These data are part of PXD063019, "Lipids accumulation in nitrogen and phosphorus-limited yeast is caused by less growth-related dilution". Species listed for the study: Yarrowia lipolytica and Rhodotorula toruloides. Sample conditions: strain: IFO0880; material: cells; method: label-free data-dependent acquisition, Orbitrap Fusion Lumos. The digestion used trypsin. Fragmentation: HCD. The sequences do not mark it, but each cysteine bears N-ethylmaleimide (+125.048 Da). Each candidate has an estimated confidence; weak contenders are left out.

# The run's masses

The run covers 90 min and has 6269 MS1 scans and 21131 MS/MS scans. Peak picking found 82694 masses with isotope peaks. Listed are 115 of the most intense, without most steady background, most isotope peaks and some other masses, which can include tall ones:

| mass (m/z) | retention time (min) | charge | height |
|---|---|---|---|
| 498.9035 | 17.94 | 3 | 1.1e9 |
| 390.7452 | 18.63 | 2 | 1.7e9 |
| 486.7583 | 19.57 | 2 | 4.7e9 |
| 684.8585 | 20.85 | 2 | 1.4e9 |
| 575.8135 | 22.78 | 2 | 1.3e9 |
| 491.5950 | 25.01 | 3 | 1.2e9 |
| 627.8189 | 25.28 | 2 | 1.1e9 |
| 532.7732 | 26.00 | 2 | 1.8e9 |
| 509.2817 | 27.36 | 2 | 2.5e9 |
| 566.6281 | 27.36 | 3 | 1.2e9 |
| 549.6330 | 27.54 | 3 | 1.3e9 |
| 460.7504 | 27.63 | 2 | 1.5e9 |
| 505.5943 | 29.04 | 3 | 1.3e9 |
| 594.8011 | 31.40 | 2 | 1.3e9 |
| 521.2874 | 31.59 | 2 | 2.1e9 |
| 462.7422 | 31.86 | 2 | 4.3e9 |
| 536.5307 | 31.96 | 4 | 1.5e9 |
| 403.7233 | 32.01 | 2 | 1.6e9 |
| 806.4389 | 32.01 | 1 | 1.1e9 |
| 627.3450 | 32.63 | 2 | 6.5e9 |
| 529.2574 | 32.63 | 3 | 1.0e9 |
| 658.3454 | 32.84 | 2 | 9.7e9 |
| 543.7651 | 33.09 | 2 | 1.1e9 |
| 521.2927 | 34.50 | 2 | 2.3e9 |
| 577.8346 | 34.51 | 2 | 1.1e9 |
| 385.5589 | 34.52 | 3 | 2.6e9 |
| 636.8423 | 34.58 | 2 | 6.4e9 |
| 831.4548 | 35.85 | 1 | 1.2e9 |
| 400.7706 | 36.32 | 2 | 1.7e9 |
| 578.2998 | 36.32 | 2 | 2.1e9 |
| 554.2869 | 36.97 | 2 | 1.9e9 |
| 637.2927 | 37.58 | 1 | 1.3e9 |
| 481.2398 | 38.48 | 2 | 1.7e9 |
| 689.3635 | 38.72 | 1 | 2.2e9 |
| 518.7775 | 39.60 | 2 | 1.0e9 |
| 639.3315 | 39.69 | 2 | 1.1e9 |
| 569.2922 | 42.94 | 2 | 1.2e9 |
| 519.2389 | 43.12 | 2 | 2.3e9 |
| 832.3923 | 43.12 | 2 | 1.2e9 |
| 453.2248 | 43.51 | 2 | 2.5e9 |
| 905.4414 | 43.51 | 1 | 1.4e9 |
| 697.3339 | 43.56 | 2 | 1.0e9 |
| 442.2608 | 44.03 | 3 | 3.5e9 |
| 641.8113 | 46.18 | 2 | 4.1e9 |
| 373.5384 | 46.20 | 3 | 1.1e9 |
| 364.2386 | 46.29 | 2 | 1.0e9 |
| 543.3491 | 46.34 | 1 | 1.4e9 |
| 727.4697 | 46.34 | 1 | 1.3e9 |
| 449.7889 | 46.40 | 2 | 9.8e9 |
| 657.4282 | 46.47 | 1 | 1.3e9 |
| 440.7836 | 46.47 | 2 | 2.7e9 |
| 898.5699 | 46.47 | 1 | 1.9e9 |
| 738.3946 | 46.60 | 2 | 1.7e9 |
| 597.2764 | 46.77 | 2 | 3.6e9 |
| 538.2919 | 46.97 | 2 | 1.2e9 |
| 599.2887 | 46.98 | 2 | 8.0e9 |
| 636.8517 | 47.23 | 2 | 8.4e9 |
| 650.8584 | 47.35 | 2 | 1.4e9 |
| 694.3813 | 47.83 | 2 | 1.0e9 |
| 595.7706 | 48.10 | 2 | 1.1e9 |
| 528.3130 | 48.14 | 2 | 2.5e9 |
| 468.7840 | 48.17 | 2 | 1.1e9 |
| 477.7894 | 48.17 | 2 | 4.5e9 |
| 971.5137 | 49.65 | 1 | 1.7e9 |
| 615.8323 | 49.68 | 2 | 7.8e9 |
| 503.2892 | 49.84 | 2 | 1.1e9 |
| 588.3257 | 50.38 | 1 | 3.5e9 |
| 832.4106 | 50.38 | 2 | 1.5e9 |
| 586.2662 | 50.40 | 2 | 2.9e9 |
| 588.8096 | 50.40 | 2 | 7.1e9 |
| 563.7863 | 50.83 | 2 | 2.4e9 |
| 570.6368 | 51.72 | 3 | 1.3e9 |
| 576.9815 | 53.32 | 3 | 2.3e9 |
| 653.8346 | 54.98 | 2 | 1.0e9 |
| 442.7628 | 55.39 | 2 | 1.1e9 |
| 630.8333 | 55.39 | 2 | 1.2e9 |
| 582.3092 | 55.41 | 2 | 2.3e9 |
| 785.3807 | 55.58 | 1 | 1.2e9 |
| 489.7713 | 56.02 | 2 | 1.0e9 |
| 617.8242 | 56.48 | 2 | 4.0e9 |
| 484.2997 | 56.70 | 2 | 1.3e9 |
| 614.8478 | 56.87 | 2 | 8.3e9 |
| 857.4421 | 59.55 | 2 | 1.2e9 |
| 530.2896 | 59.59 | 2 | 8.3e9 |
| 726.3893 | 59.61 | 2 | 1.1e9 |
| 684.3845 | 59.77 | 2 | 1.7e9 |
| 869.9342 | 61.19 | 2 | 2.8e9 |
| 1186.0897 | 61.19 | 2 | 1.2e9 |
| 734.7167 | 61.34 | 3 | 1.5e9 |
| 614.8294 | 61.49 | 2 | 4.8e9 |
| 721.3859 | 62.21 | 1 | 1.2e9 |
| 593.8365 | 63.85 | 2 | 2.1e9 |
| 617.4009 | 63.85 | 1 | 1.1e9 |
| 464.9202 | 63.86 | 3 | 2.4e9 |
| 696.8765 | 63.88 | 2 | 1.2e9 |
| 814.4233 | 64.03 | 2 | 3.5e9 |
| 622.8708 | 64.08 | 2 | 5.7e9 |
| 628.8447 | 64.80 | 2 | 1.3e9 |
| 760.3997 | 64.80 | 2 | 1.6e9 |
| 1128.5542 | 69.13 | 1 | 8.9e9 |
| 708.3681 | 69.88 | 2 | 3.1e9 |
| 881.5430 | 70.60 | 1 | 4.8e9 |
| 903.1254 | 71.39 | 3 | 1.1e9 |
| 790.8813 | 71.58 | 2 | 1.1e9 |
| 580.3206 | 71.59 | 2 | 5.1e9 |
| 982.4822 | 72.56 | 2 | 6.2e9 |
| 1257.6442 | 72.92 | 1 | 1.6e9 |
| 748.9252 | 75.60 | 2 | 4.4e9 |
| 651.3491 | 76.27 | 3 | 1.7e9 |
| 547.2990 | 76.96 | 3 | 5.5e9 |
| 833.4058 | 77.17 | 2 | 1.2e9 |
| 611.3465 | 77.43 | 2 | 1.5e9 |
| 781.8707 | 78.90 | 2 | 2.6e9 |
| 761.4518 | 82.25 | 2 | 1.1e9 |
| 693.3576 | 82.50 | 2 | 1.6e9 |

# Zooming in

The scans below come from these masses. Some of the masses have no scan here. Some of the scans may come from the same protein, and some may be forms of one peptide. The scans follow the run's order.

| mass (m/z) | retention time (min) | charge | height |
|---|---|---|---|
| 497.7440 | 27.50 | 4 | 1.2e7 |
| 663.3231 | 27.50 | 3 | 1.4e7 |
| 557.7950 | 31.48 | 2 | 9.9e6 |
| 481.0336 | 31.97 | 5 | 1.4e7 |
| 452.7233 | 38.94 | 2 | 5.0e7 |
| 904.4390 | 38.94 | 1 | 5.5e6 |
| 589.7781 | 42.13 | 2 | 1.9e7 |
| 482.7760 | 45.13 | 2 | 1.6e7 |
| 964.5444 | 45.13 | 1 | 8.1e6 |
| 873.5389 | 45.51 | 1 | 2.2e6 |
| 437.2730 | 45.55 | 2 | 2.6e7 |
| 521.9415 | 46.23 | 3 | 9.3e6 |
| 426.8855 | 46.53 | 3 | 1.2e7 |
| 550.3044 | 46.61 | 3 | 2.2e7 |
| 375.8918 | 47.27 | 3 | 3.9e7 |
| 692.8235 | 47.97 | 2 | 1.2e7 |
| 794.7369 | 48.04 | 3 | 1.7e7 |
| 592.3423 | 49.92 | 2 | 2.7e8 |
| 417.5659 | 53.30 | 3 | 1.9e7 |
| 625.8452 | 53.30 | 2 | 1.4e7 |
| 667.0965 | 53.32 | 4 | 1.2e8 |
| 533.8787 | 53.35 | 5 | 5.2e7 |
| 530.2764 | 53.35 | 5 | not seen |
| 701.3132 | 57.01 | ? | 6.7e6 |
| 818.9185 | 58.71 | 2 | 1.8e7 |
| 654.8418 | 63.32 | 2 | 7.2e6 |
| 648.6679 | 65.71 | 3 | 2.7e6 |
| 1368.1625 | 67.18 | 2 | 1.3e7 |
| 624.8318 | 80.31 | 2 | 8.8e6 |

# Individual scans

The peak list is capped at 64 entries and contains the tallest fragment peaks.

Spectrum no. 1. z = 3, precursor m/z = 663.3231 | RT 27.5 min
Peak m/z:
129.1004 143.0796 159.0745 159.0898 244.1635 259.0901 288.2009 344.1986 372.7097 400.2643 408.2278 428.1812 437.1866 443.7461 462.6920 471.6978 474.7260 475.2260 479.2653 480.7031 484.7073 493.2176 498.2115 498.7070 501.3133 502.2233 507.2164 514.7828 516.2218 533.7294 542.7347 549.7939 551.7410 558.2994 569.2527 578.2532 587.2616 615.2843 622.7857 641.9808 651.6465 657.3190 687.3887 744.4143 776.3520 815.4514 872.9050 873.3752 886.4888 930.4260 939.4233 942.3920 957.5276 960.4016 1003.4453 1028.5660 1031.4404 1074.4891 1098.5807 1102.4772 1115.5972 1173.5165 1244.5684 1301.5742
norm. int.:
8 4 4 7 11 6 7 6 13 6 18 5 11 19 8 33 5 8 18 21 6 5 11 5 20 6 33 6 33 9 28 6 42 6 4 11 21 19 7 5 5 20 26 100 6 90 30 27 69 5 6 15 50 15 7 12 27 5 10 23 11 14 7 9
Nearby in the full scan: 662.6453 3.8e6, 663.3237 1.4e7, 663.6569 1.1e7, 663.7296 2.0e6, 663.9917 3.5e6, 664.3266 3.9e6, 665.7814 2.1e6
Match: GRGTGGEEESAAAAGWTRPK (confident)
Peak identities: [(744.41, "y6"), (815.45, "y7"), (886.49, "y8"), (957.53, "y9"), (551.74, "b12++"), (471.70, "b10-H2O++"), (507.22, "b11-H2O++"), (516.22, "b11++"), (872.91, "b18++"), (542.73, "b12-H2O++"), (873.38, "b9"), (1031.44, "b11"), (687.39, "y5"), (1102.48, "b12"), (587.26, "b13++"), (480.70, "b10++"), (657.32, "precursor-H2O+++"), (501.31, "y4"), (615.28, "b7"), (443.75, "y8++"), (479.27, "y9++"), (408.23, "y7++"), (942.39, "b10-H2O"), (960.40, "b10"), (1173.52, "b13"), (372.71, "y6++"), (1028.57, "y10"), (578.25, "b13-H2O++"), (437.19, "b9++"), (1115.60, "y11"), (244.16, "y2"), (1098.58, "y11-NH3"), (1301.57, "b15"), (129.10, "y1-H2O"), (622.79, "b14++"), (1244.57, "b14"), (1003.45, "a11"), (159.09, "Imm-W"), (558.30, "y11++"), (514.78, "y10++"), (344.20, "y5++"), (549.79, "y11-NH3++"), (259.09, "int(EE)"), (400.26, "y3"), (428.18, "b9-H2O++"), (159.07, "int(GT)"), (143.08, "int(AA)")]

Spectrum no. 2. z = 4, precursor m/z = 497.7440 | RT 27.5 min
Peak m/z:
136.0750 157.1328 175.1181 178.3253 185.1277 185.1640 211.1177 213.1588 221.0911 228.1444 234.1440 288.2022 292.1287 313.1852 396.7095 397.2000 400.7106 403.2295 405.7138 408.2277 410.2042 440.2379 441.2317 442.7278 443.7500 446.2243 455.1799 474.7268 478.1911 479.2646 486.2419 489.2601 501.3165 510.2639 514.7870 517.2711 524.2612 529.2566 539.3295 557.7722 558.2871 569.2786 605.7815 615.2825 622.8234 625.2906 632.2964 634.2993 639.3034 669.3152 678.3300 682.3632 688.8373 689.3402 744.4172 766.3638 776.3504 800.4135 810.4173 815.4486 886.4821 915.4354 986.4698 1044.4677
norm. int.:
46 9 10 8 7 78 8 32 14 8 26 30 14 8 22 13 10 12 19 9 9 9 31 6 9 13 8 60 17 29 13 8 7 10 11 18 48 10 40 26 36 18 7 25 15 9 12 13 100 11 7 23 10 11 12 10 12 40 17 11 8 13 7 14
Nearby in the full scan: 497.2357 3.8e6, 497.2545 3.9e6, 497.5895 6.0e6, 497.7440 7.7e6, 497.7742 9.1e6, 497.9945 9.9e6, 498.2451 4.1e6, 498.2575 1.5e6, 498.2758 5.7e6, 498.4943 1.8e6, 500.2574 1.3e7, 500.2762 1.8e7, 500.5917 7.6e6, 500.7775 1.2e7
Same neutral mass as scan 1, at another charge and at about the same time. The peaks in common include scan 1's y4, y6, y7, y7++, y8, y8++, y9++ and y10++.
Match: GRGTGGEEESAAAAGWTRPK (fairly confident)
Peak identities: [(479.26, "y9++"), (615.28, "b7"), (622.82, "y12++"), (486.24, "b6"), (744.42, "y6"), (815.45, "y7"), (514.79, "y10++"), (408.23, "y7++"), (443.75, "y8++"), (886.48, "y8"), (678.33, "y13-H2O++"), (501.32, "y4")]

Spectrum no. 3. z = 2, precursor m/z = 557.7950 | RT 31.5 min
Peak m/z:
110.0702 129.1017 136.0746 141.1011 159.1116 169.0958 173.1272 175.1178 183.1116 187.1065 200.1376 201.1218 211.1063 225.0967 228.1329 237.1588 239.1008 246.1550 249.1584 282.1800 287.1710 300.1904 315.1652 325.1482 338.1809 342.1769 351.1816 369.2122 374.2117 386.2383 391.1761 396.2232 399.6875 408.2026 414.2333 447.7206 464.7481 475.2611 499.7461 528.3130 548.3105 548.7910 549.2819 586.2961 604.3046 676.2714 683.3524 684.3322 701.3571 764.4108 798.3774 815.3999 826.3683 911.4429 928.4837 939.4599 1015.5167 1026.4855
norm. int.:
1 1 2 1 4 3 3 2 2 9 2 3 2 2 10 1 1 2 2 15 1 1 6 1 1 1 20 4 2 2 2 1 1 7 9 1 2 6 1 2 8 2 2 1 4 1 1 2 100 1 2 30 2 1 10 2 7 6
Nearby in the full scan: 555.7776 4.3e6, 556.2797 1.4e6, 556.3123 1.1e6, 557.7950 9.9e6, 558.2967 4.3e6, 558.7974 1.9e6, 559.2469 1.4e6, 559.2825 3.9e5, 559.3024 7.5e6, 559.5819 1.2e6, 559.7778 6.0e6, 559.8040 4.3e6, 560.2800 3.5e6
Match: VSLNPETQAR (confident)
Peak identities: [(701.36, "y6"), (815.40, "y7"), (351.18, "y6++"), (282.18, "b3-H2O"), (228.13, "int(LN)"), (928.48, "y8"), (414.23, "b4"), (187.11, "b2"), (408.20, "y7++"), (1015.52, "y9"), (315.17, "int(SLN)"), (475.26, "y4"), (159.11, "a2"), (604.30, "y5"), (173.13, "int(SL-CO)"), (169.10, "b2-H2O"), (201.12, "int(SL)"), (175.12, "y1"), (549.28, "precursor-NH3++"), (386.24, "a4"), (684.33, "y6-NH3"), (200.14, "int(LN-CO)"), (183.11, "int(SL-H2O)"), (548.79, "precursor-H2O++"), (246.16, "y2"), (798.38, "y7-NH3"), (464.75, "y8++"), (374.21, "y3"), (300.19, "b3"), (342.18, "y6-H2O++"), (586.30, "y5-H2O"), (396.22, "b4-H2O"), (499.75, "y9-NH3++"), (683.35, "y6-H2O"), (399.69, "y7-NH3++")]

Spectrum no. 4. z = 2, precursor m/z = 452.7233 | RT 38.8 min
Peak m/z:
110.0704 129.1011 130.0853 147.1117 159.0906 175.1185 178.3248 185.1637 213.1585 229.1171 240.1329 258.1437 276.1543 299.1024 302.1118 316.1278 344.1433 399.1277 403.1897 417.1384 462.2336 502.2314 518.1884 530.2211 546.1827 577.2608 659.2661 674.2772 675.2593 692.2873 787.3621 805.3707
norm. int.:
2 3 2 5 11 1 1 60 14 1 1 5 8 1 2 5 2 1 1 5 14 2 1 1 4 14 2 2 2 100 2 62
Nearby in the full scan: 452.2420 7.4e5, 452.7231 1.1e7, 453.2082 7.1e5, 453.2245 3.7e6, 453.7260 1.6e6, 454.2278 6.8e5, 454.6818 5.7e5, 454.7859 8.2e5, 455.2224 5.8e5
Match: VLDDWEK (confident)
Peak identities: [(692.29, "y5"), (805.37, "y6"), (185.16, "a2"), (462.23, "y3"), (577.26, "y4"), (213.16, "b2"), (159.09, "Imm-W"), (276.15, "y2"), (417.14, "int(DDW)"), (147.11, "y1"), (258.14, "y2-H2O"), (316.13, "int(WE)"), (546.18, "int(DDWE)"), (129.10, "y1-H2O"), (130.09, "y1-NH3"), (674.28, "y5-H2O"), (675.26, "y5-NH3"), (344.14, "int(LDD)"), (787.36, "y6-H2O"), (302.11, "int(DW)"), (403.19, "y6++"), (530.22, "int(LDDW)"), (229.12, "int(LD)")]

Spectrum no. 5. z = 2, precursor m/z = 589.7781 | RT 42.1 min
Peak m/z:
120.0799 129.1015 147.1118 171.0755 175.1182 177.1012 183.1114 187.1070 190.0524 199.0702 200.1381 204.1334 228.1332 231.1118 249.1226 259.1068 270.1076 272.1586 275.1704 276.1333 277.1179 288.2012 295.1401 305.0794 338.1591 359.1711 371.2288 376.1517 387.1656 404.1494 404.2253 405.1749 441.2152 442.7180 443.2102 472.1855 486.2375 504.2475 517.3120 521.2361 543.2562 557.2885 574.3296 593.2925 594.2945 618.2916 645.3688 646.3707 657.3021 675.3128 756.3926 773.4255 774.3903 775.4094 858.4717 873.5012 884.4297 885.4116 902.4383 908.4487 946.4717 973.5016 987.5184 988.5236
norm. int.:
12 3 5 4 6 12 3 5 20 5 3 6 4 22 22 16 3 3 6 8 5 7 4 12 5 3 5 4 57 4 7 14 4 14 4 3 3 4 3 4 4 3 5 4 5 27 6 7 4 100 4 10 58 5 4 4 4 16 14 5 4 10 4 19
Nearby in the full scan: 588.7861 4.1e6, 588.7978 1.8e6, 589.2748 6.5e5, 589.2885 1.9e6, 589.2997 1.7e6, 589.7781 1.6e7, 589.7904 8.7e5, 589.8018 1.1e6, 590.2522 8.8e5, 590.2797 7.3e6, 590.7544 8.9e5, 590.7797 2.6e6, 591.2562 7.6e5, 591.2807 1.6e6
Match: no confident match

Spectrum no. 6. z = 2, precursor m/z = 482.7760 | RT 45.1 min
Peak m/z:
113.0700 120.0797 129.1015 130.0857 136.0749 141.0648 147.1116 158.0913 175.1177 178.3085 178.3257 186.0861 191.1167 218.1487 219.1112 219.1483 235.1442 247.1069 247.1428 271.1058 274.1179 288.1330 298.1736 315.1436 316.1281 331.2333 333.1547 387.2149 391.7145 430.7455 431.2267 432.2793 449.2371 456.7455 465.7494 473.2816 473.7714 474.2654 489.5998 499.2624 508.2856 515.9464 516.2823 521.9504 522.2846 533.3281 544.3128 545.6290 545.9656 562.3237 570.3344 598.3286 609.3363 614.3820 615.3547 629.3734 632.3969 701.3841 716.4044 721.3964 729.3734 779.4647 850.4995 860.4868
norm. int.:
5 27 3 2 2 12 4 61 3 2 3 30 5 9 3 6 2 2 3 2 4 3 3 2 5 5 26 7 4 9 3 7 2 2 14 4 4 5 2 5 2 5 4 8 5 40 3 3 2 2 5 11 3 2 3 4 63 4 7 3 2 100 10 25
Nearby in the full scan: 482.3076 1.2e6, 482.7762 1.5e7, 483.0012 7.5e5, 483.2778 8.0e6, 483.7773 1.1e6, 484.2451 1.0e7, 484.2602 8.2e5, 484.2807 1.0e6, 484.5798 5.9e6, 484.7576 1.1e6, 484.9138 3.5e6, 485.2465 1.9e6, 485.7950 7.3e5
Match: NAFVTTLAK (confident)
Peak identities: [(779.46, "y7"), (632.40, "y6"), (158.09, "a2"), (533.33, "y5"), (186.09, "b2"), (120.08, "Imm-F"), (333.15, "b3"), (850.50, "y8"), (218.15, "y2"), (432.28, "y4"), (219.15, "int(FV-CO)"), (191.12, "int(AF-CO)"), (316.13, "b3-NH3"), (474.27, "precursor-NH3++"), (331.23, "y3"), (473.77, "precursor-H2O++"), (147.11, "y1"), (247.14, "int(FV)"), (219.11, "int(AF)"), (129.10, "y1-H2O"), (614.38, "y6-H2O"), (130.09, "y1-NH3"), (449.24, "int(FVTT)"), (315.14, "b3-H2O")]

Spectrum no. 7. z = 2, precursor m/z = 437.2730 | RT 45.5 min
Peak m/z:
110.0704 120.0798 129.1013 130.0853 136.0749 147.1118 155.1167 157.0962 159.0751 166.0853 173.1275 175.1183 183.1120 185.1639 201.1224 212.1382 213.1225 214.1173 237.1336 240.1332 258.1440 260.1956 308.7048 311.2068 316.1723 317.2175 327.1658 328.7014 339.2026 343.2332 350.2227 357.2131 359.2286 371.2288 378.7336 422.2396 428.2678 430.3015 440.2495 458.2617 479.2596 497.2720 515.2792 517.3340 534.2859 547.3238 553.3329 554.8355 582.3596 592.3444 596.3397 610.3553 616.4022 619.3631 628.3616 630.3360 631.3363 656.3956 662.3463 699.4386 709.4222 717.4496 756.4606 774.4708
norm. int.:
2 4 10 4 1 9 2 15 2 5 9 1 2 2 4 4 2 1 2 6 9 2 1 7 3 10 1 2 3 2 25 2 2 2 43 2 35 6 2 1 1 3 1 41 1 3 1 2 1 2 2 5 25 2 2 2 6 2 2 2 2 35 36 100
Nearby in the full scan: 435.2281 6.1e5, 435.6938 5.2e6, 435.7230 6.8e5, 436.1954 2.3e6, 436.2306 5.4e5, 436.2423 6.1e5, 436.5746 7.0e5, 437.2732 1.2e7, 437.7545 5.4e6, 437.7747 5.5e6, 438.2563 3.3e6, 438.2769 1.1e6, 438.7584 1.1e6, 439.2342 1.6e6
Match: VGTVSLGIK (confident)
Peak identities: [(774.47, "y8"), (378.73, "y8-H2O++"), (517.33, "y5"), (756.46, "y8-H2O"), (428.27, "precursor-H2O++"), (717.45, "y7"), (350.22, "y7-H2O++"), (616.40, "y6"), (157.10, "b2"), (317.22, "y3"), (129.10, "a2"), (258.14, "b3"), (173.13, "int(TV-CO)"), (147.11, "y1"), (240.13, "b3-H2O"), (430.30, "y4"), (201.12, "int(TV)"), (130.09, "y1-NH3"), (339.20, "b4-H2O"), (359.23, "y7++"), (260.20, "y2"), (371.23, "int(SLGI)"), (709.42, "b8-H2O"), (183.11, "int(TV-H2O)"), (596.34, "b7-H2O"), (159.08, "int(GT)"), (357.21, "b4"), (699.44, "y7-H2O"), (308.70, "y6++")]

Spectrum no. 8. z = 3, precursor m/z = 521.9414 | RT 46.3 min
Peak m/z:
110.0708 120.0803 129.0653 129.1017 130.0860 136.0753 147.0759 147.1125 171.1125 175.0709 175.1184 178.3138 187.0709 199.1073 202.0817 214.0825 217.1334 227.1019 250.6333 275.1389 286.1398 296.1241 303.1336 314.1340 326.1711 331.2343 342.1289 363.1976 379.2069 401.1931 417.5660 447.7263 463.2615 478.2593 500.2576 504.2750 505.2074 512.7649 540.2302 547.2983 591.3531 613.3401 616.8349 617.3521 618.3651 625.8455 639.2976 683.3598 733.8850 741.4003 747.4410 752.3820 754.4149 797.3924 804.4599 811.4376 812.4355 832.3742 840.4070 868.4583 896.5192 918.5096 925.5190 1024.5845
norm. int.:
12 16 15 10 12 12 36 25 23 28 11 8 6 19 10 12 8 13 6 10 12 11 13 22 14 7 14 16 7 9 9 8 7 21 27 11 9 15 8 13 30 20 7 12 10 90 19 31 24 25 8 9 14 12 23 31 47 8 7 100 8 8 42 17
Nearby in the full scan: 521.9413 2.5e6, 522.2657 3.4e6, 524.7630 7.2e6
Match: PTDPEVLAQLHSTR (confident)
Peak identities: [(625.85, "y11++"), (812.44, "y7"), (925.52, "y8"), (683.36, "y12++"), (500.26, "y4"), (741.40, "y6"), (733.89, "y13++"), (171.11, "a2"), (314.13, "b3"), (613.34, "y5"), (199.11, "b2"), (639.30, "b6"), (1024.58, "y9"), (363.20, "y3"), (326.17, "int(PEV)"), (342.13, "int(DPE)"), (227.10, "int(PE)"), (110.07, "Imm-H"), (286.14, "a3"), (296.12, "b3-H2O"), (175.12, "y1"), (752.38, "b7"), (417.57, "y11+++"), (540.23, "b5"), (616.83, "y11-H2O++"), (463.26, "y8++"), (379.21, "int(QLH)"), (250.63, "y4++")]

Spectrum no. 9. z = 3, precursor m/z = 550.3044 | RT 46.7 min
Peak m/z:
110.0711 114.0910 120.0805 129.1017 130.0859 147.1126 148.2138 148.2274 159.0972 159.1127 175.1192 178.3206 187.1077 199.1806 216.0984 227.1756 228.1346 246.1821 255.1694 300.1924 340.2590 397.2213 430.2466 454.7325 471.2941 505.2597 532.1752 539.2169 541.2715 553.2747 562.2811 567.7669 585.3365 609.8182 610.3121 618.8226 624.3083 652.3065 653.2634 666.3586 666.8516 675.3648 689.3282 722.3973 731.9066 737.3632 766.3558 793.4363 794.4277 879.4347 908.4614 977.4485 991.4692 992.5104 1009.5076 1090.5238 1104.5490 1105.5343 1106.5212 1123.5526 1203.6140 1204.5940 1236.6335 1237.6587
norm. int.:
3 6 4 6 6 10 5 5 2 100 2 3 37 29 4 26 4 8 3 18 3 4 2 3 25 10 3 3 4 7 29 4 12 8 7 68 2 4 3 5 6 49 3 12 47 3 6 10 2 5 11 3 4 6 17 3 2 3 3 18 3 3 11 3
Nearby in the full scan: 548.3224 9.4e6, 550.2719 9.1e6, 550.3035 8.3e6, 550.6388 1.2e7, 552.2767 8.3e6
Match: SVILLNTDAHNPQVK (confident)
Peak identities: [(159.11, "a2"), (618.82, "y11++"), (675.36, "y12++"), (731.91, "y13++"), (187.11, "b2"), (199.18, "int(IL-CO)"), (562.28, "y10++"), (227.18, "int(IL)"), (471.29, "y4"), (300.19, "b3"), (1123.55, "y10"), (1009.51, "y9"), (585.34, "y5"), (722.40, "y6"), (908.46, "y8"), (1236.63, "y11"), (147.11, "y1"), (505.26, "y9++"), (793.44, "y7"), (609.82, "y11-H2O++"), (246.18, "y2"), (553.27, "y10-H2O++"), (610.31, "y11-NH3++"), (130.09, "y1-NH3"), (129.10, "y1-H2O"), (666.85, "y12-NH3++"), (666.36, "y12-H2O++"), (228.13, "int(LN)"), (397.22, "y7++"), (216.10, "int(NT)"), (110.07, "Imm-H"), (1106.52, "y10-NH3"), (454.73, "y8++"), (340.26, "int(ILL)"), (1105.53, "y10-H2O")]

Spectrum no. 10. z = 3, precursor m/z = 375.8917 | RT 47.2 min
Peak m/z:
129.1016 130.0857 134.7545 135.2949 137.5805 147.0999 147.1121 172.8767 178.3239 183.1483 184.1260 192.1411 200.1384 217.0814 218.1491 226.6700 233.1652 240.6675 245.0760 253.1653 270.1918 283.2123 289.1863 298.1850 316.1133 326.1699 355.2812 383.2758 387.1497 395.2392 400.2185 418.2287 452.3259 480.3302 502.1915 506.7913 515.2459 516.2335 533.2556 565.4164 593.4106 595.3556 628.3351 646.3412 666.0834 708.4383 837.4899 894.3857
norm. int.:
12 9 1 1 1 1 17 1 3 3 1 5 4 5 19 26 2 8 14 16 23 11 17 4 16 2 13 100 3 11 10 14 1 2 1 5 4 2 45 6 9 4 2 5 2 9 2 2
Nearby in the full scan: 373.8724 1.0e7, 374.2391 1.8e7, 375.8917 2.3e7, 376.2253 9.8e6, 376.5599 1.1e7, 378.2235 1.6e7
Match: IRLPLDEAAK (confident)
Peak identities: [(383.28, "b3"), (533.26, "y5"), (270.19, "b2"), (218.15, "y2"), (147.11, "y1"), (289.19, "y3"), (316.11, "int(DEA)"), (253.17, "b2-NH3"), (418.23, "y4"), (245.08, "int(DE)"), (355.28, "a3"), (129.10, "y1-H2O"), (400.22, "y4-H2O"), (130.09, "y1-NH3"), (593.41, "b5"), (708.44, "b6"), (240.67, "b4++"), (565.42, "a5"), (646.34, "y6"), (217.08, "int(DE-CO)"), (506.79, "y9++"), (192.14, "b3++"), (200.14, "y2-H2O"), (515.25, "y5-H2O"), (387.15, "int(DEAA)"), (480.33, "b4"), (326.17, "int(PLD)"), (516.23, "y5-NH3")]

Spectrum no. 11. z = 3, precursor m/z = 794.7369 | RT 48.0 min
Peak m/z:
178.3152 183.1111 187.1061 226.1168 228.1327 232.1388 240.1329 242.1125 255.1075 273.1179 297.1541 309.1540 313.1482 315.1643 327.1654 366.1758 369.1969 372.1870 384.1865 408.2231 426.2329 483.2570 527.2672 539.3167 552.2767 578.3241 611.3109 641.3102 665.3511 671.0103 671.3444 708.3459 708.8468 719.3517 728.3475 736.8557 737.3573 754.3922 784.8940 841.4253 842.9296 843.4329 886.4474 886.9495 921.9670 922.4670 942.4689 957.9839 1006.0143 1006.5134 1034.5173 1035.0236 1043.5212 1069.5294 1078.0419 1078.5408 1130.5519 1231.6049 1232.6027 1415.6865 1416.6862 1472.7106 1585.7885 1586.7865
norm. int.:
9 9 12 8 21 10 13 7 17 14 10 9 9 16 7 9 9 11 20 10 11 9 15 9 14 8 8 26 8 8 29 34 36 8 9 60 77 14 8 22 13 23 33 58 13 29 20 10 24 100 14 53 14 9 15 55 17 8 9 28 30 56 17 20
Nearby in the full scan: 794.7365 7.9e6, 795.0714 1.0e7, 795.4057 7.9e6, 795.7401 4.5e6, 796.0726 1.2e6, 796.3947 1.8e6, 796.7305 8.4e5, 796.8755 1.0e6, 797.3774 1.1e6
Match: GAVSGPAASVIGPSTSTTSLNGTHGR (confident)
Peak identities: [(737.36, "y7-NH3"), (736.86, "y15++"), (886.95, "y18++ iso1"), (1472.71, "y15"), (708.85, "y14++ iso1"), (708.35, "y14++"), (886.45, "y18++"), (1416.69, "y14 iso1"), (1415.69, "y14"), (641.31, "y6"), (1006.01, "y21++"), (843.43, "y17++ iso1"), (841.43, "y8"), (228.13, "b3"), (1586.79, "y16 iso1"), (942.47, "y9"), (255.11, "int(NGT-H2O)"), (1130.55, "y11"), (1585.79, "y16"), (315.16, "b4"), (1078.04, "y23++"), (527.27, "y5"), (1034.52, "y22++"), (754.39, "y7"), (273.12, "int(NGT)"), (1043.52, "y10"), (240.13, "int(PAA)"), (842.93, "y17++"), (921.97, "y19++"), (187.11, "int(VS)"), (372.19, "b5"), (426.23, "int(PAASV)"), (232.14, "y2"), (297.15, "b4-H2O"), (369.20, "y3"), (728.35, "y15-NH3++"), (313.15, "int(SGPA)"), (1232.60, "y12 iso1"), (1069.53, "y23-NH3++"), (539.32, "int(PAASVI)"), (226.12, "int(GPA)"), (1231.60, "y12"), (784.89, "y16-NH3++"), (611.31, "b8"), (327.17, "int(PAAS)"), (242.11, "int(SGP)")]

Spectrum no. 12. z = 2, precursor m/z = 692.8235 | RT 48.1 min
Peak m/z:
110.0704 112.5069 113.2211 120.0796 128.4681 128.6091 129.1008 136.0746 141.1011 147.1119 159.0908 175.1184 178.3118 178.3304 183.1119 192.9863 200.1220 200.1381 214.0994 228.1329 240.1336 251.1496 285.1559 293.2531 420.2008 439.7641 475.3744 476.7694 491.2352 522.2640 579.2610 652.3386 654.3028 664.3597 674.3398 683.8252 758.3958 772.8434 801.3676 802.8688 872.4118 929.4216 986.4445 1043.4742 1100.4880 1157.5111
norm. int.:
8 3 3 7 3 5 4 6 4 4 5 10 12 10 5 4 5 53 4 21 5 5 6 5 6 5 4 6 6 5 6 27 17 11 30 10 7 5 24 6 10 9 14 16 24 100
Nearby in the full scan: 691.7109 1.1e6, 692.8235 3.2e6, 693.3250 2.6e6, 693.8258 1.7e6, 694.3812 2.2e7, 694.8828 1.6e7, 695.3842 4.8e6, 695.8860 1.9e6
Match: NLGGGGGAFYAGGMR (confident)
Peak identities: [(1157.51, "y13"), (200.14, "a2"), (1100.49, "y12"), (801.37, "y7"), (228.13, "b2"), (654.30, "y6"), (1043.47, "y11"), (986.44, "y10"), (683.83, "precursor-H2O++"), (175.12, "y1"), (872.41, "y8"), (929.42, "y9"), (120.08, "Imm-F"), (579.26, "y13++"), (136.07, "Imm-Y"), (285.16, "b3"), (420.20, "y4"), (491.24, "y5")]

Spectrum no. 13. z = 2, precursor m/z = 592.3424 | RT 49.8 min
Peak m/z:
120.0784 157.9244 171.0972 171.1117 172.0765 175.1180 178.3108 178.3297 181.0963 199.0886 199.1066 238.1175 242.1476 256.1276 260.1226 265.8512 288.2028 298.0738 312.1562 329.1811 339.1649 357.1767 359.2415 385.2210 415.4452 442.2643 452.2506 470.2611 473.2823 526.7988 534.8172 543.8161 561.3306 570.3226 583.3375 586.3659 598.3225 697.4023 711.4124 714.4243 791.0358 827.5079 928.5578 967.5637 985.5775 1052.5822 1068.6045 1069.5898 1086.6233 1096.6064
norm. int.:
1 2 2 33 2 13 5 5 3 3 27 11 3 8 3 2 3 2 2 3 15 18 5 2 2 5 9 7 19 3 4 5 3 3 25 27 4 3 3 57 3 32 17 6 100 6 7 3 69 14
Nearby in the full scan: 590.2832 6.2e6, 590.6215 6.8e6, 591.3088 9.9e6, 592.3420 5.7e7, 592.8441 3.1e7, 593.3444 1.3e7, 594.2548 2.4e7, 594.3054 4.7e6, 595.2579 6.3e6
Match: PTGTIQLNAIR (confident)
Peak identities: [(985.58, "y9"), (1086.62, "y10"), (714.42, "y6"), (171.11, "a2"), (827.51, "y7"), (586.37, "y5"), (199.11, "b2"), (583.34, "precursor-H2O++"), (473.28, "y4"), (357.18, "b4"), (928.56, "y8"), (339.16, "b4-H2O"), (175.12, "y1"), (238.12, "b3-H2O"), (452.25, "b5-H2O"), (256.13, "b3"), (470.26, "b5"), (1068.60, "y10-H2O"), (967.56, "y9-H2O"), (543.82, "y10++"), (359.24, "y3"), (442.26, "a5"), (598.32, "b6"), (570.32, "a6"), (697.40, "y6-NH3"), (260.12, "int(TGT)"), (329.18, "a4"), (181.10, "b2-H2O"), (242.15, "int(IQ)"), (288.20, "y2"), (1069.59, "y10-NH3")]

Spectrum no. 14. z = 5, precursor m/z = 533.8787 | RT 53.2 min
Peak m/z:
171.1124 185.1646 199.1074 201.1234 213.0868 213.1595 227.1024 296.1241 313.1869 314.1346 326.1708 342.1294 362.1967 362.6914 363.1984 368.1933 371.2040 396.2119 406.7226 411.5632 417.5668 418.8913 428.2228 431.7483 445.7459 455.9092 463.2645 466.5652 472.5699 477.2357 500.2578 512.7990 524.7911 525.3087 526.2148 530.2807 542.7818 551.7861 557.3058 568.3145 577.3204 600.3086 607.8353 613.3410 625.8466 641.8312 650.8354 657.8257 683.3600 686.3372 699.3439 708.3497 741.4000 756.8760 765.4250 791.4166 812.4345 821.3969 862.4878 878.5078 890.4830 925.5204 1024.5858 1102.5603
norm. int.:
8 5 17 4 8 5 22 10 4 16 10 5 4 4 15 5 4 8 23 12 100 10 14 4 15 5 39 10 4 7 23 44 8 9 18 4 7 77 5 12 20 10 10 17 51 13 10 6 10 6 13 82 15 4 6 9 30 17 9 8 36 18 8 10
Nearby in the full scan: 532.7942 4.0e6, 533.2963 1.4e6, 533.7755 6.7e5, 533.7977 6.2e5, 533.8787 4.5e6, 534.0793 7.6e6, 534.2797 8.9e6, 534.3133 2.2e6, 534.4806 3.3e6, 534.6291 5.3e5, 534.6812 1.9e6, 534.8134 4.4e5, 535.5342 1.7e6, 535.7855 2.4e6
Against scan 8, this peptide measures about 1101.55 Da heavier. The peaks in common include scan 8's y6, y7, y8, y8++, y9, y11++, y11+++ and y12++.
Match: TPTTRPHVPDPTDPEVLAQLHSTR (confident)
Peak identities: [(417.57, "y11+++"), (708.35, "b13++"), (551.79, "b10++"), (625.85, "y11++"), (512.80, "y9++"), (463.26, "y8++"), (890.48, "b8"), (812.43, "y7"), (406.72, "y7++"), (500.26, "y4"), (227.10, "int(PE)"), (577.32, "y10++"), (925.52, "y8"), (526.21, "int(PDPTD)"), (199.11, "b2"), (613.34, "y5"), (821.40, "b15++"), (314.13, "int(DPT)"), (741.40, "y6"), (445.75, "b8++"), (363.20, "y3"), (641.83, "b12-H2O++"), (699.34, "b13-H2O++"), (568.31, "y10-H2O++"), (326.17, "int(PEV)"), (683.36, "y12++"), (650.84, "b12++"), (1102.56, "b10"), (296.12, "int(DPT-H2O)"), (600.31, "b11++"), (862.49, "a8"), (791.42, "b7"), (213.09, "int(PD)"), (1024.59, "y9"), (396.21, "b7++"), (171.11, "a2"), (542.78, "b10-H2O++"), (342.13, "int(DPE)"), (185.16, "int(VL-CO)"), (455.91, "y12+++"), (557.31, "b5"), (368.19, "b10+++"), (213.16, "int(VL)"), (756.88, "b14++"), (362.69, "y6-NH3++"), (472.57, "b13+++"), (313.19, "int(LAQ)"), (530.28, "precursor-H2O^5"), (362.20, "y6-H2O++"), (371.20, "y6++")]

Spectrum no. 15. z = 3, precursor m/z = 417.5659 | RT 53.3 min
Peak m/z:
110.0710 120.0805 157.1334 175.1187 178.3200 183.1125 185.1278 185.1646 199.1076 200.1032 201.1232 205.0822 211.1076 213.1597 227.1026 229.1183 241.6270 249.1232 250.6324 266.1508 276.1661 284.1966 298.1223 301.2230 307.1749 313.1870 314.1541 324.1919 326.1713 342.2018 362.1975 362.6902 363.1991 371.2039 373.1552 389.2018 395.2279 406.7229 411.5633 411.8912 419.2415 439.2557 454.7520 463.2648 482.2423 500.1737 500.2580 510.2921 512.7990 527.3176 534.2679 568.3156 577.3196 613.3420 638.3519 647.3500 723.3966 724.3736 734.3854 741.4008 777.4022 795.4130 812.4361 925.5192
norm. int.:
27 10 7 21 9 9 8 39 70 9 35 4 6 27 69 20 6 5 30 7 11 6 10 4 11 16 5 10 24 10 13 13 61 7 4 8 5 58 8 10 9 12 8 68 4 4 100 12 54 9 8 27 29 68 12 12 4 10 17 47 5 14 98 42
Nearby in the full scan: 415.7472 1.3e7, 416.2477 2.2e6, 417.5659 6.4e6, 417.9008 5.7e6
Against scan 8, the neutral mass is about 313.13 Da lighter. The peaks in common include that scan's y3, y4, y4++, y5, y6, y7, y8 and y8++. Moved by the same mass, divided by the ion's charge: scan 8's b5 to 227.10 (b2 here), b6 to 326.17 (b3 here), b7 to 439.26 (b4 here), y13++ to 577.32 (y10++ here).
Match: PEVLAQLHSTR (confident)
Peak identities: [(500.26, "y4"), (812.44, "y7"), (199.11, "a2"), (227.10, "b2"), (463.26, "y8++"), (613.34, "y5"), (363.20, "y3"), (406.72, "y7++"), (512.80, "y9++"), (741.40, "y6"), (925.52, "y8"), (185.16, "int(VL-CO)"), (201.12, "int(EV-CO)"), (250.63, "y4++"), (577.32, "y10++"), (110.07, "Imm-H"), (568.32, "y10-H2O++"), (213.16, "int(VL)"), (326.17, "b3"), (175.12, "y1"), (229.12, "int(EV)"), (313.19, "int(LAQ)"), (795.41, "y7-NH3"), (362.69, "y6-NH3++"), (362.20, "y6-H2O++"), (510.29, "b5"), (439.26, "b4"), (638.35, "b6"), (307.17, "y5++"), (276.17, "y2"), (342.20, "y9+++"), (411.89, "precursor-NH3+++"), (724.37, "y6-NH3"), (200.10, "int(AQ)"), (454.75, "y8-NH3++"), (411.56, "precursor-H2O+++"), (185.13, "int(LA)"), (371.20, "y6++"), (157.13, "int(LA-CO)"), (211.11, "int(EV-H2O)"), (241.63, "y4-H2O++"), (284.20, "int(VLA)"), (482.24, "y4-H2O"), (723.40, "y6-H2O")]

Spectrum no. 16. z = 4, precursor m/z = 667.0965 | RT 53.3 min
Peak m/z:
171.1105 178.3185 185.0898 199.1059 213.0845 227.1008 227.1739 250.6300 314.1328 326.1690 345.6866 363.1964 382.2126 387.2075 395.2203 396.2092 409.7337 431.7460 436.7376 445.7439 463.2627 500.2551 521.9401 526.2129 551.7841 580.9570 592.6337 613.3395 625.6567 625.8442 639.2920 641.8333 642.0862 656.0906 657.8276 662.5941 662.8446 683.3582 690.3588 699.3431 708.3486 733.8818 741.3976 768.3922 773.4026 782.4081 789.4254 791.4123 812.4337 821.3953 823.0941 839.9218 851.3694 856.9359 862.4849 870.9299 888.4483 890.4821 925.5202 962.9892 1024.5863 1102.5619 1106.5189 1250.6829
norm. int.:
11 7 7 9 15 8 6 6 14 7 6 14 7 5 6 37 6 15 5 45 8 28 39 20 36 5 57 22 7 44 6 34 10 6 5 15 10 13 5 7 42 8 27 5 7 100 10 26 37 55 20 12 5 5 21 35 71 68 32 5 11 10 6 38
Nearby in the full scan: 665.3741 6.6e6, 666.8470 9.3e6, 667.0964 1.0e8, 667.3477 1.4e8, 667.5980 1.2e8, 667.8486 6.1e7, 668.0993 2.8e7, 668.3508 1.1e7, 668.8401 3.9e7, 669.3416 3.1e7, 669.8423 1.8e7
Same neutral mass as scan 14, at another charge and at about the same time. Recurring here: scan 14's y5, y6, y7, y8, y8++, y9, y11++ and y12++.
Match: TPTTRPHVPDPTDPEVLAQLHSTR (confident)
Peak identities: [(782.41, "y14++"), (888.45, "y16++"), (890.48, "b8"), (592.63, "y16+++"), (821.40, "b15++"), (445.74, "b8++"), (625.84, "y11++"), (708.35, "b13++"), (521.94, "y14+++"), (1250.68, "y11"), (396.21, "b7++"), (812.43, "y7"), (551.78, "b10++"), (870.93, "b16++"), (641.83, "b12-H2O++"), (925.52, "y8"), (500.26, "y4"), (741.40, "y6"), (791.41, "b7"), (613.34, "y5"), (862.48, "a8"), (526.21, "int(PDPTD)"), (823.09, "y22+++"), (213.08, "int(PD)"), (662.59, "precursor-H2O++++"), (314.13, "int(DPT)"), (363.20, "y3"), (683.36, "y12++"), (839.92, "y15++"), (1024.59, "y9"), (171.11, "a2"), (1102.56, "b10"), (662.84, "precursor-NH3++++"), (199.11, "b2"), (463.26, "y8++"), (227.10, "int(PE)"), (733.88, "y13++"), (773.40, "b7-H2O"), (625.66, "y17+++"), (185.09, "int(PD-CO)"), (326.17, "int(PEV)"), (699.34, "b13-H2O++"), (250.63, "y4++"), (639.29, "int(PTDPEV)"), (580.96, "b16+++"), (768.39, "b21+++"), (962.99, "b18++"), (436.74, "b8-H2O++"), (387.21, "b7-H2O++")]

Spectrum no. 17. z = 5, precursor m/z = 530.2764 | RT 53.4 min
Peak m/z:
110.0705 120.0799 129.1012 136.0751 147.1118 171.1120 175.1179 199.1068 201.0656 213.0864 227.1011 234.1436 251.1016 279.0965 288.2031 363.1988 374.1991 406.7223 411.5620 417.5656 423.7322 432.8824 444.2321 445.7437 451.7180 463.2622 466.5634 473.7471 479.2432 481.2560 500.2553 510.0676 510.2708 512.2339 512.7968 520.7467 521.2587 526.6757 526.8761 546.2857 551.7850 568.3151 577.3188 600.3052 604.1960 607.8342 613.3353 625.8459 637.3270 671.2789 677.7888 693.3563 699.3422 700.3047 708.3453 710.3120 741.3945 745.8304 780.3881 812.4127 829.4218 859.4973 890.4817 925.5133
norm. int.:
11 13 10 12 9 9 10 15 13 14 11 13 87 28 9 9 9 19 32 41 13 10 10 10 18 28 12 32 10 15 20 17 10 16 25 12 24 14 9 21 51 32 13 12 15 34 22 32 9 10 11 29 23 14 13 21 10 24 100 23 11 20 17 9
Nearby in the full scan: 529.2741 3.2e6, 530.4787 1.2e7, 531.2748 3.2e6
Match: TPTTRPHVPDPT[Dehydrated]DPEVLAQLHSTR (tentative) / TPTTRPHVPDPTD[Dehydrated]PEVLAQLHSTR (doubtful)
Too few site-determining ions to place the modification firmly.
Peak identities for the first candidate: [(551.79, "b10++"), (417.57, "y11+++"), (625.85, "y11++"), (568.32, "y10-H2O++"), (463.26, "y8++"), (512.80, "y9++"), (699.34, "b13++"), (613.34, "y5"), (500.26, "y4"), (406.72, "y7++"), (890.48, "b8"), (510.07, "y23^5"), (199.11, "b2"), (526.68, "precursor-H2O^5"), (577.32, "y10++"), (600.31, "b11++"), (466.56, "b13+++"), (110.07, "Imm-H"), (510.27, "y23^5 iso1"), (741.39, "y6"), (445.74, "b8++"), (175.12, "y1"), (363.20, "y3"), (171.11, "a2"), (925.51, "y8"), (526.88, "precursor-NH3^5"), (637.33, "b6-NH3")]

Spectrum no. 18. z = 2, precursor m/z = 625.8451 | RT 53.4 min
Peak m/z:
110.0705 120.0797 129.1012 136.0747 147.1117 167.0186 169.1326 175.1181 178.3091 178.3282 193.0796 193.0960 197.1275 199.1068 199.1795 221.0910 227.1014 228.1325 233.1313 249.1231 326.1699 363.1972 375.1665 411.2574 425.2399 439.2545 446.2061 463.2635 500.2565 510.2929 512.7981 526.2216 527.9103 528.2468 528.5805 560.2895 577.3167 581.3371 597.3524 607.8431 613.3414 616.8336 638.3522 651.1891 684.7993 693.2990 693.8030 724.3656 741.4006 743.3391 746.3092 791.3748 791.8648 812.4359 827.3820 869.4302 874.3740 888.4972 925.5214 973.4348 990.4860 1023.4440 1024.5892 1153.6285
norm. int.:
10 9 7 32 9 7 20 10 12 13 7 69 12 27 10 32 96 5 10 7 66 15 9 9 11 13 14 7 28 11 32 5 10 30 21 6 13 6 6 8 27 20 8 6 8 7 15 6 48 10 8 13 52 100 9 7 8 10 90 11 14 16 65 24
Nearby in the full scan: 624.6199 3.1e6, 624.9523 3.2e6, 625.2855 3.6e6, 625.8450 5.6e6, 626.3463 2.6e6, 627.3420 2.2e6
The same neutral mass as scan 15, in a different charge state and at about the same time. Recurring here: that scan's y4, y5, y6, y7, y8, y8++, y9++ and y10++.
Match: PEVLAQLHSTR (confident)
Peak identities: [(812.44, "y7"), (227.10, "b2"), (925.52, "y8"), (326.17, "b3"), (1024.59, "y9"), (741.40, "y6"), (512.80, "y9++"), (500.26, "y4"), (613.34, "y5"), (199.11, "a2"), (1153.63, "y10"), (616.83, "precursor-H2O++"), (363.20, "y3"), (577.32, "y10++"), (439.25, "b4"), (510.29, "b5"), (888.50, "b8"), (175.12, "y1"), (110.07, "Imm-H"), (411.26, "a4"), (638.35, "b6"), (463.26, "y8++"), (724.37, "y6-NH3")]

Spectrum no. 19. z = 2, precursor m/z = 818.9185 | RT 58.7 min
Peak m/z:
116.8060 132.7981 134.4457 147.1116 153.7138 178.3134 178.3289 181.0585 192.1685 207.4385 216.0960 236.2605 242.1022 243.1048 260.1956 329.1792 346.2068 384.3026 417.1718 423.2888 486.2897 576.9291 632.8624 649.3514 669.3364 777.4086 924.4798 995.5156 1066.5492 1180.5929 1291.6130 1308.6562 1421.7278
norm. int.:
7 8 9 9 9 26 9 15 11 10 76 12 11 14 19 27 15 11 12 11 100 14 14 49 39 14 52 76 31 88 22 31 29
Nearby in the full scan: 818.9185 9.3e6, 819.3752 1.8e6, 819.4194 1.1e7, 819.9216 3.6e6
Match: SQLQNAAFQYPEIK (confident)
Peak identities: [(486.29, "y4"), (1180.59, "y10"), (216.10, "b2"), (995.52, "y8"), (924.48, "y7"), (649.35, "y5"), (1308.66, "y11"), (1066.55, "y9"), (1421.73, "y12"), (329.18, "b3"), (1291.61, "y11-NH3"), (260.20, "y2"), (777.41, "y6"), (243.10, "int(QN)"), (147.11, "y1")]

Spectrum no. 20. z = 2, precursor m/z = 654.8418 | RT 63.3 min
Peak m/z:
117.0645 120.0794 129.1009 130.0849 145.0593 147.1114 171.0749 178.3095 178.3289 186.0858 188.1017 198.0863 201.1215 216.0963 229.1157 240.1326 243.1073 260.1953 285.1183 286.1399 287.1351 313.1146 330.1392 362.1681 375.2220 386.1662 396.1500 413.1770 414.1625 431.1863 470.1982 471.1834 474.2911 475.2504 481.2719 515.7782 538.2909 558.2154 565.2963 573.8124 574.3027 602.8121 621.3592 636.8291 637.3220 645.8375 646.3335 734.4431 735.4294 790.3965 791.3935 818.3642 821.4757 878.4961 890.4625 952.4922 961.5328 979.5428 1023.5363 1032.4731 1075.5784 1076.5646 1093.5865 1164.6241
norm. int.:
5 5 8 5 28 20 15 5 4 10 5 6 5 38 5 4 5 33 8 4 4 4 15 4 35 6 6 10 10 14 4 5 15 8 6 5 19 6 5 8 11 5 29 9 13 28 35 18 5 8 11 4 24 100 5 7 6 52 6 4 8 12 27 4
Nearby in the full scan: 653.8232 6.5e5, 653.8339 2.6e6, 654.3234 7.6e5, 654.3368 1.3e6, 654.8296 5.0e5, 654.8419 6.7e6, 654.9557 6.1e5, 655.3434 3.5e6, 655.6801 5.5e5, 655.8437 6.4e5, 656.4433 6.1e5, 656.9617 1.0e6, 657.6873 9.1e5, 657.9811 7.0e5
Match: SGANTGSLFVDLK (confident)
Peak identities: [(878.50, "y8"), (979.54, "y9"), (216.10, "b3"), (646.33, "precursor-NH3++"), (375.22, "y3"), (260.20, "y2"), (621.36, "y5"), (645.84, "precursor-H2O++"), (145.06, "b2"), (1093.59, "y10"), (821.48, "y7"), (147.11, "y1"), (538.29, "y10-H2O++"), (734.44, "y6"), (330.14, "b4"), (474.29, "y4"), (431.19, "b5"), (1076.56, "y10-NH3"), (574.30, "y11-NH3++"), (414.16, "b5-NH3"), (413.18, "b5-H2O"), (186.09, "int(AN)"), (1075.58, "y10-H2O"), (573.81, "y11-H2O++"), (129.10, "y1-H2O"), (475.25, "int(LFVD)"), (961.53, "y9-H2O"), (558.22, "b7-NH3"), (481.27, "y9-H2O++"), (198.09, "b3-H2O"), (117.06, "a2"), (201.12, "int(SL)"), (120.08, "Imm-F"), (243.11, "int(GAN)"), (229.12, "int(DL)"), (602.81, "y12-NH3++"), (130.08, "y1-NH3"), (471.18, "b6-NH3"), (188.10, "a3"), (470.20, "b6-H2O"), (287.14, "int(ANT)"), (313.11, "b4-NH3"), (818.36, "b9-NH3"), (362.17, "int(FVD)"), (1164.62, "y11")]

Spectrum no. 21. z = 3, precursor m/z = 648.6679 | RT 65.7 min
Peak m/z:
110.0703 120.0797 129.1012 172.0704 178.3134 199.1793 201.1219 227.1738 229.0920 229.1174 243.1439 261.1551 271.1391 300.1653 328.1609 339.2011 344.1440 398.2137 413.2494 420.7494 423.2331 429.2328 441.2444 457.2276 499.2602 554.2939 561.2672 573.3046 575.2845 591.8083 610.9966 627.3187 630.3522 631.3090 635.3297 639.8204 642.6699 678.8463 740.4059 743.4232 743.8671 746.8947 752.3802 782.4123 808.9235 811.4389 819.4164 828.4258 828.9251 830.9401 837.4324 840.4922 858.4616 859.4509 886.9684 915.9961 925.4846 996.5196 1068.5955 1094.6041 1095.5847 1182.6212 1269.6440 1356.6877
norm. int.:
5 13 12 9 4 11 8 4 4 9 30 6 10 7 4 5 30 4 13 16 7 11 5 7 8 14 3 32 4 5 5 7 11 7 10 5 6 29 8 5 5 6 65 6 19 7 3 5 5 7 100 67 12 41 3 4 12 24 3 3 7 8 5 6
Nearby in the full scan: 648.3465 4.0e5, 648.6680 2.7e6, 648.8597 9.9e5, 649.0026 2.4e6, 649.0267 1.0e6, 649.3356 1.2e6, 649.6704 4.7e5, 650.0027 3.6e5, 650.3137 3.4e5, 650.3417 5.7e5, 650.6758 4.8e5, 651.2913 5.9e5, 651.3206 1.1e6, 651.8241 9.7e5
Match: GGGVGLFSSSVANALQTHNK (confident)
Peak identities: [(837.43, "y16++"), (752.38, "y14++"), (243.14, "y2-H2O"), (678.85, "y13++"), (996.52, "y9"), (808.92, "y15++"), (120.08, "Imm-F"), (413.25, "a6"), (925.48, "y8"), (129.10, "y1-H2O"), (635.33, "y12++"), (271.14, "b4"), (172.07, "b3"), (499.26, "y4"), (740.41, "y6"), (1182.62, "y11"), (627.32, "y5"), (1095.58, "y10"), (300.17, "a5"), (811.44, "y7"), (423.23, "b6-H2O"), (261.16, "y2"), (642.67, "precursor-H2O+++"), (1356.69, "y13"), (441.24, "b6"), (828.93, "y16-NH3++"), (743.87, "y14-NH3++"), (110.07, "Imm-H"), (591.81, "y11++"), (1269.64, "y12"), (828.43, "y16-H2O++"), (328.16, "b5"), (398.21, "y3"), (886.97, "y17++")]

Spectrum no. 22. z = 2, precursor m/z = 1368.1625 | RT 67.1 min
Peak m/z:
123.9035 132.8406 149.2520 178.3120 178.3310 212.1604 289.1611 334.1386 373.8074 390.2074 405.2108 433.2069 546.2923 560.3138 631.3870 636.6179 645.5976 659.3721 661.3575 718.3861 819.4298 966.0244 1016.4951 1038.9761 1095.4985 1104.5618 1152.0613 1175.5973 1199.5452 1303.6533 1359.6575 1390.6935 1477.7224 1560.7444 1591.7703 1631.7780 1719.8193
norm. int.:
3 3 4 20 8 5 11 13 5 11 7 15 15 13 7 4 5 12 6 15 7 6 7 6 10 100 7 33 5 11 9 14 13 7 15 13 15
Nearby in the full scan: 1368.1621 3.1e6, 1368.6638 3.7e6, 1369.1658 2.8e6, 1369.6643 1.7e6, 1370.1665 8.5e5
Match: GEFVLLGGNEGANSSQAPSTTGTGLTGGR (confident)
Peak identities: [(1104.56, "y12"), (1175.60, "y13"), (1719.82, "y19"), (546.29, "b5"), (1591.77, "y17"), (718.39, "y8"), (433.21, "b4"), (1390.69, "y15"), (560.31, "y6"), (334.14, "b3"), (1631.78, "b17"), (1477.72, "y16"), (659.37, "b6"), (289.16, "y3"), (1303.65, "y14"), (390.21, "y4"), (1359.66, "precursor-NH3++"), (1560.74, "b16"), (819.43, "y9"), (1016.50, "b10"), (405.21, "a4"), (1152.06, "y25++"), (1038.98, "y23++"), (661.36, "y7")]

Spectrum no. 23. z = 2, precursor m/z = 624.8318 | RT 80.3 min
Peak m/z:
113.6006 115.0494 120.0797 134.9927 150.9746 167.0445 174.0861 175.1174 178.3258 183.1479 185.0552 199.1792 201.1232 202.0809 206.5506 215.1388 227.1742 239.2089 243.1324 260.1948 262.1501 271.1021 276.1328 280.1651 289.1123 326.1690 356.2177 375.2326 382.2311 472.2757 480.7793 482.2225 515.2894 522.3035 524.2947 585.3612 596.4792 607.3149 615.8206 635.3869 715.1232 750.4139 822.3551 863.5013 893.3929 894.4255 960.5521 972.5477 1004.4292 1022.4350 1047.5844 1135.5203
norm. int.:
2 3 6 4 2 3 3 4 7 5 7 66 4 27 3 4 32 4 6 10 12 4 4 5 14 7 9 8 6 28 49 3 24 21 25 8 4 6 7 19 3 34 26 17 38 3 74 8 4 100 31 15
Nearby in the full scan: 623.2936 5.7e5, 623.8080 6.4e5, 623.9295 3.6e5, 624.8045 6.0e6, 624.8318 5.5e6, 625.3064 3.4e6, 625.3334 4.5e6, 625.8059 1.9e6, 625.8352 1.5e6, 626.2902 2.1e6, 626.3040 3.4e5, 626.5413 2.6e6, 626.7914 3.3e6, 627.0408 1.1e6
Match: SNSPLDLFISR (confident)
Peak identities: [(960.55, "y8"), (480.78, "y8++"), (750.41, "y6"), (1047.58, "y9"), (202.08, "b2"), (524.29, "y9++"), (515.29, "y9-H2O++"), (522.30, "y4"), (635.39, "y5"), (863.50, "y7"), (289.11, "b3"), (262.15, "y2"), (375.23, "y3"), (326.17, "int(PLD)"), (615.82, "precursor-H2O++"), (185.06, "b2-NH3"), (120.08, "Imm-F"), (271.10, "b3-H2O"), (175.12, "y1"), (201.12, "int(IS)"), (482.22, "b5-NH3"), (174.09, "a2")]

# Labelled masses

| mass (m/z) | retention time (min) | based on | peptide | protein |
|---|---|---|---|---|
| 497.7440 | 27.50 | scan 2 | GRGTGGEEESAAAAGWTRPK | non-specific serine/threonine protein kinase (A0A0K3CT02) |
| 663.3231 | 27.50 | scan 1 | GRGTGGEEESAAAAGWTRPK | non-specific serine/threonine protein kinase (A0A0K3CT02) |
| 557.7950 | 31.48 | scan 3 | VSLNPETQAR | Sec7 guanine nucleotide exchange factor (A0A2T0A0G0) |
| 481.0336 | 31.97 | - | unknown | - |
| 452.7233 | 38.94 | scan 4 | VLDDWEK | Cytochrome b5 heme-binding domain-containing protein (A0A0K3CRC4) |
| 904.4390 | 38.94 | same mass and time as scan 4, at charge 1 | VLDDWEK | Cytochrome b5 heme-binding domain-containing protein (A0A0K3CRC4) |
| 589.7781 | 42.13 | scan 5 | unknown | - |
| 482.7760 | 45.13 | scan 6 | NAFVTTLAK | Sec7 guanine nucleotide exchange factor (A0A2T0A0G0) |
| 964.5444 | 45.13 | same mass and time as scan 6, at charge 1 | NAFVTTLAK | Sec7 guanine nucleotide exchange factor (A0A2T0A0G0) |
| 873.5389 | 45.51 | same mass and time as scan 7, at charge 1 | VGTVSLGIK | Sec7 guanine nucleotide exchange factor (A0A2T0A0G0) |
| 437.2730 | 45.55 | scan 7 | VGTVSLGIK | Sec7 guanine nucleotide exchange factor (A0A2T0A0G0) |
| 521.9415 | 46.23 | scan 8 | PTDPEVLAQLHSTR | BY PROTMAP: gi|647396724|emb|CDR39189.1| RHTO0S04e02630g1_1 [Rhodosporidium toruloides] (A0A0K3CH50) |
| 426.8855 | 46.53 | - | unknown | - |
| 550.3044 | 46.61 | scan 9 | SVILLNTDAHNPQVK | Sec7 guanine nucleotide exchange factor (A0A2T0A0G0) |
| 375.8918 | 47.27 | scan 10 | IRLPLDEAAK | Ribosomal protein (A0A2T0AAZ1) |
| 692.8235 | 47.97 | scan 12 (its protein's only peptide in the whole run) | NLGGGGGAFYAGGMR | DNA replication complex GINS protein PSF3 (A0A061ALE4) (rests on one peptide) |
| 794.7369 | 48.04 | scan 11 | GAVSGPAASVIGPSTSTTSLNGTHGR | Sec7 guanine nucleotide exchange factor (A0A2T0A0G0) |
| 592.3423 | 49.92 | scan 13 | PTGTIQLNAIR | Ribosomal protein (A0A2T0AAZ1) |
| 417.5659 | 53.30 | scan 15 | PEVLAQLHSTR | BY PROTMAP: gi|647396724|emb|CDR39189.1| RHTO0S04e02630g1_1 [Rhodosporidium toruloides] (A0A0K3CH50) |
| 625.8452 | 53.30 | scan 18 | PEVLAQLHSTR | BY PROTMAP: gi|647396724|emb|CDR39189.1| RHTO0S04e02630g1_1 [Rhodosporidium toruloides] (A0A0K3CH50) |
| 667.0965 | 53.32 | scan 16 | TPTTRPHVPDPTDPEVLAQLHSTR | BY PROTMAP: gi|647396724|emb|CDR39189.1| RHTO0S04e02630g1_1 [Rhodosporidium toruloides] (A0A0K3CH50) |
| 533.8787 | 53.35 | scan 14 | TPTTRPHVPDPTDPEVLAQLHSTR | BY PROTMAP: gi|647396724|emb|CDR39189.1| RHTO0S04e02630g1_1 [Rhodosporidium toruloides] (A0A0K3CH50) |
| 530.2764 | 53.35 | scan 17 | TPTTRPHVPDPT[Dehydrated]DPEVLAQLHSTR (site uncertain) | BY PROTMAP: gi|647396724|emb|CDR39189.1| RHTO0S04e02630g1_1 [Rhodosporidium toruloides] (A0A0K3CH50) |
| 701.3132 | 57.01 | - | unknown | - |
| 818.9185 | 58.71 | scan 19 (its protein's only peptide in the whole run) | SQLQNAAFQYPEIK | ATP-dependent RNA helicase (A0A0K3C7L1) (rests on one peptide) |
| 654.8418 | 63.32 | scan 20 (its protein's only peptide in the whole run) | SGANTGSLFVDLK | BY PROTMAP: gi|472582840|gb|EMS20511.1| protein of heat shock protein Hsp70 family [Rhodosporidium toruloides NP11] gi|647402101|emb|CDR48409.1| RHTO0S17e02960g1_1 [Rhodosporidium toruloides] (A0A0K3CMZ2) (rests on one peptide) |
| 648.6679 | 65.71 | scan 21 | GGGVGLFSSSVANALQTHNK | Ribosomal protein (A0A2T0AAZ1) |
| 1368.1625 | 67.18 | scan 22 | GEFVLLGGNEGANSSQAPSTTGTGLTGGR | non-specific serine/threonine protein kinase (A0A0K3CT02) |
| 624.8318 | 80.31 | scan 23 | SNSPLDLFISR | Cytochrome b5 heme-binding domain-containing protein (A0A0K3CRC4) |

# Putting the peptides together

- Scans 1, 2 and 22: 2 peptides of non-specific serine/threonine protein kinase (FGENESH: predicted gene_13.12, A0A0K3CT02). These scans cover residues 297-316 and 864-892 of its 1148 residues.
- Scans 3, 6, 7, 9 and 11: 5 peptides of Sec7 guanine nucleotide exchange factor (AAT19DRAFT_10321, A0A2T0A0G0). These scans cover residues 903-928, 1116-1130, 1295-1303, 2012-2021 and 2079-2087 of its 2092 residues.
- Scans 4 and 23: 2 peptides of Cytochrome b5 heme-binding domain-containing protein (FGENESH: predicted gene_16.139, A0A0K3CRC4). These scans cover residues 106-116 and 282-288 of its 302 residues.
- Scans 8, 14, 15, 16, 17 and 18: 3 peptides of BY PROTMAP: gi|647396724|emb|CDR39189.1| RHTO0S04e02630g1_1 [Rhodosporidium toruloides] (FGENESH: predicted gene_9.251, A0A0K3CH50). These scans cover residues 759-782 of its 1229 residues.
- Scans 10, 13 and 21: 3 peptides of Ribosomal protein (AAT19DRAFT_14200, A0A2T0AAZ1). These scans cover residues 50-69, 309-318 and 340-350 of its 533 residues.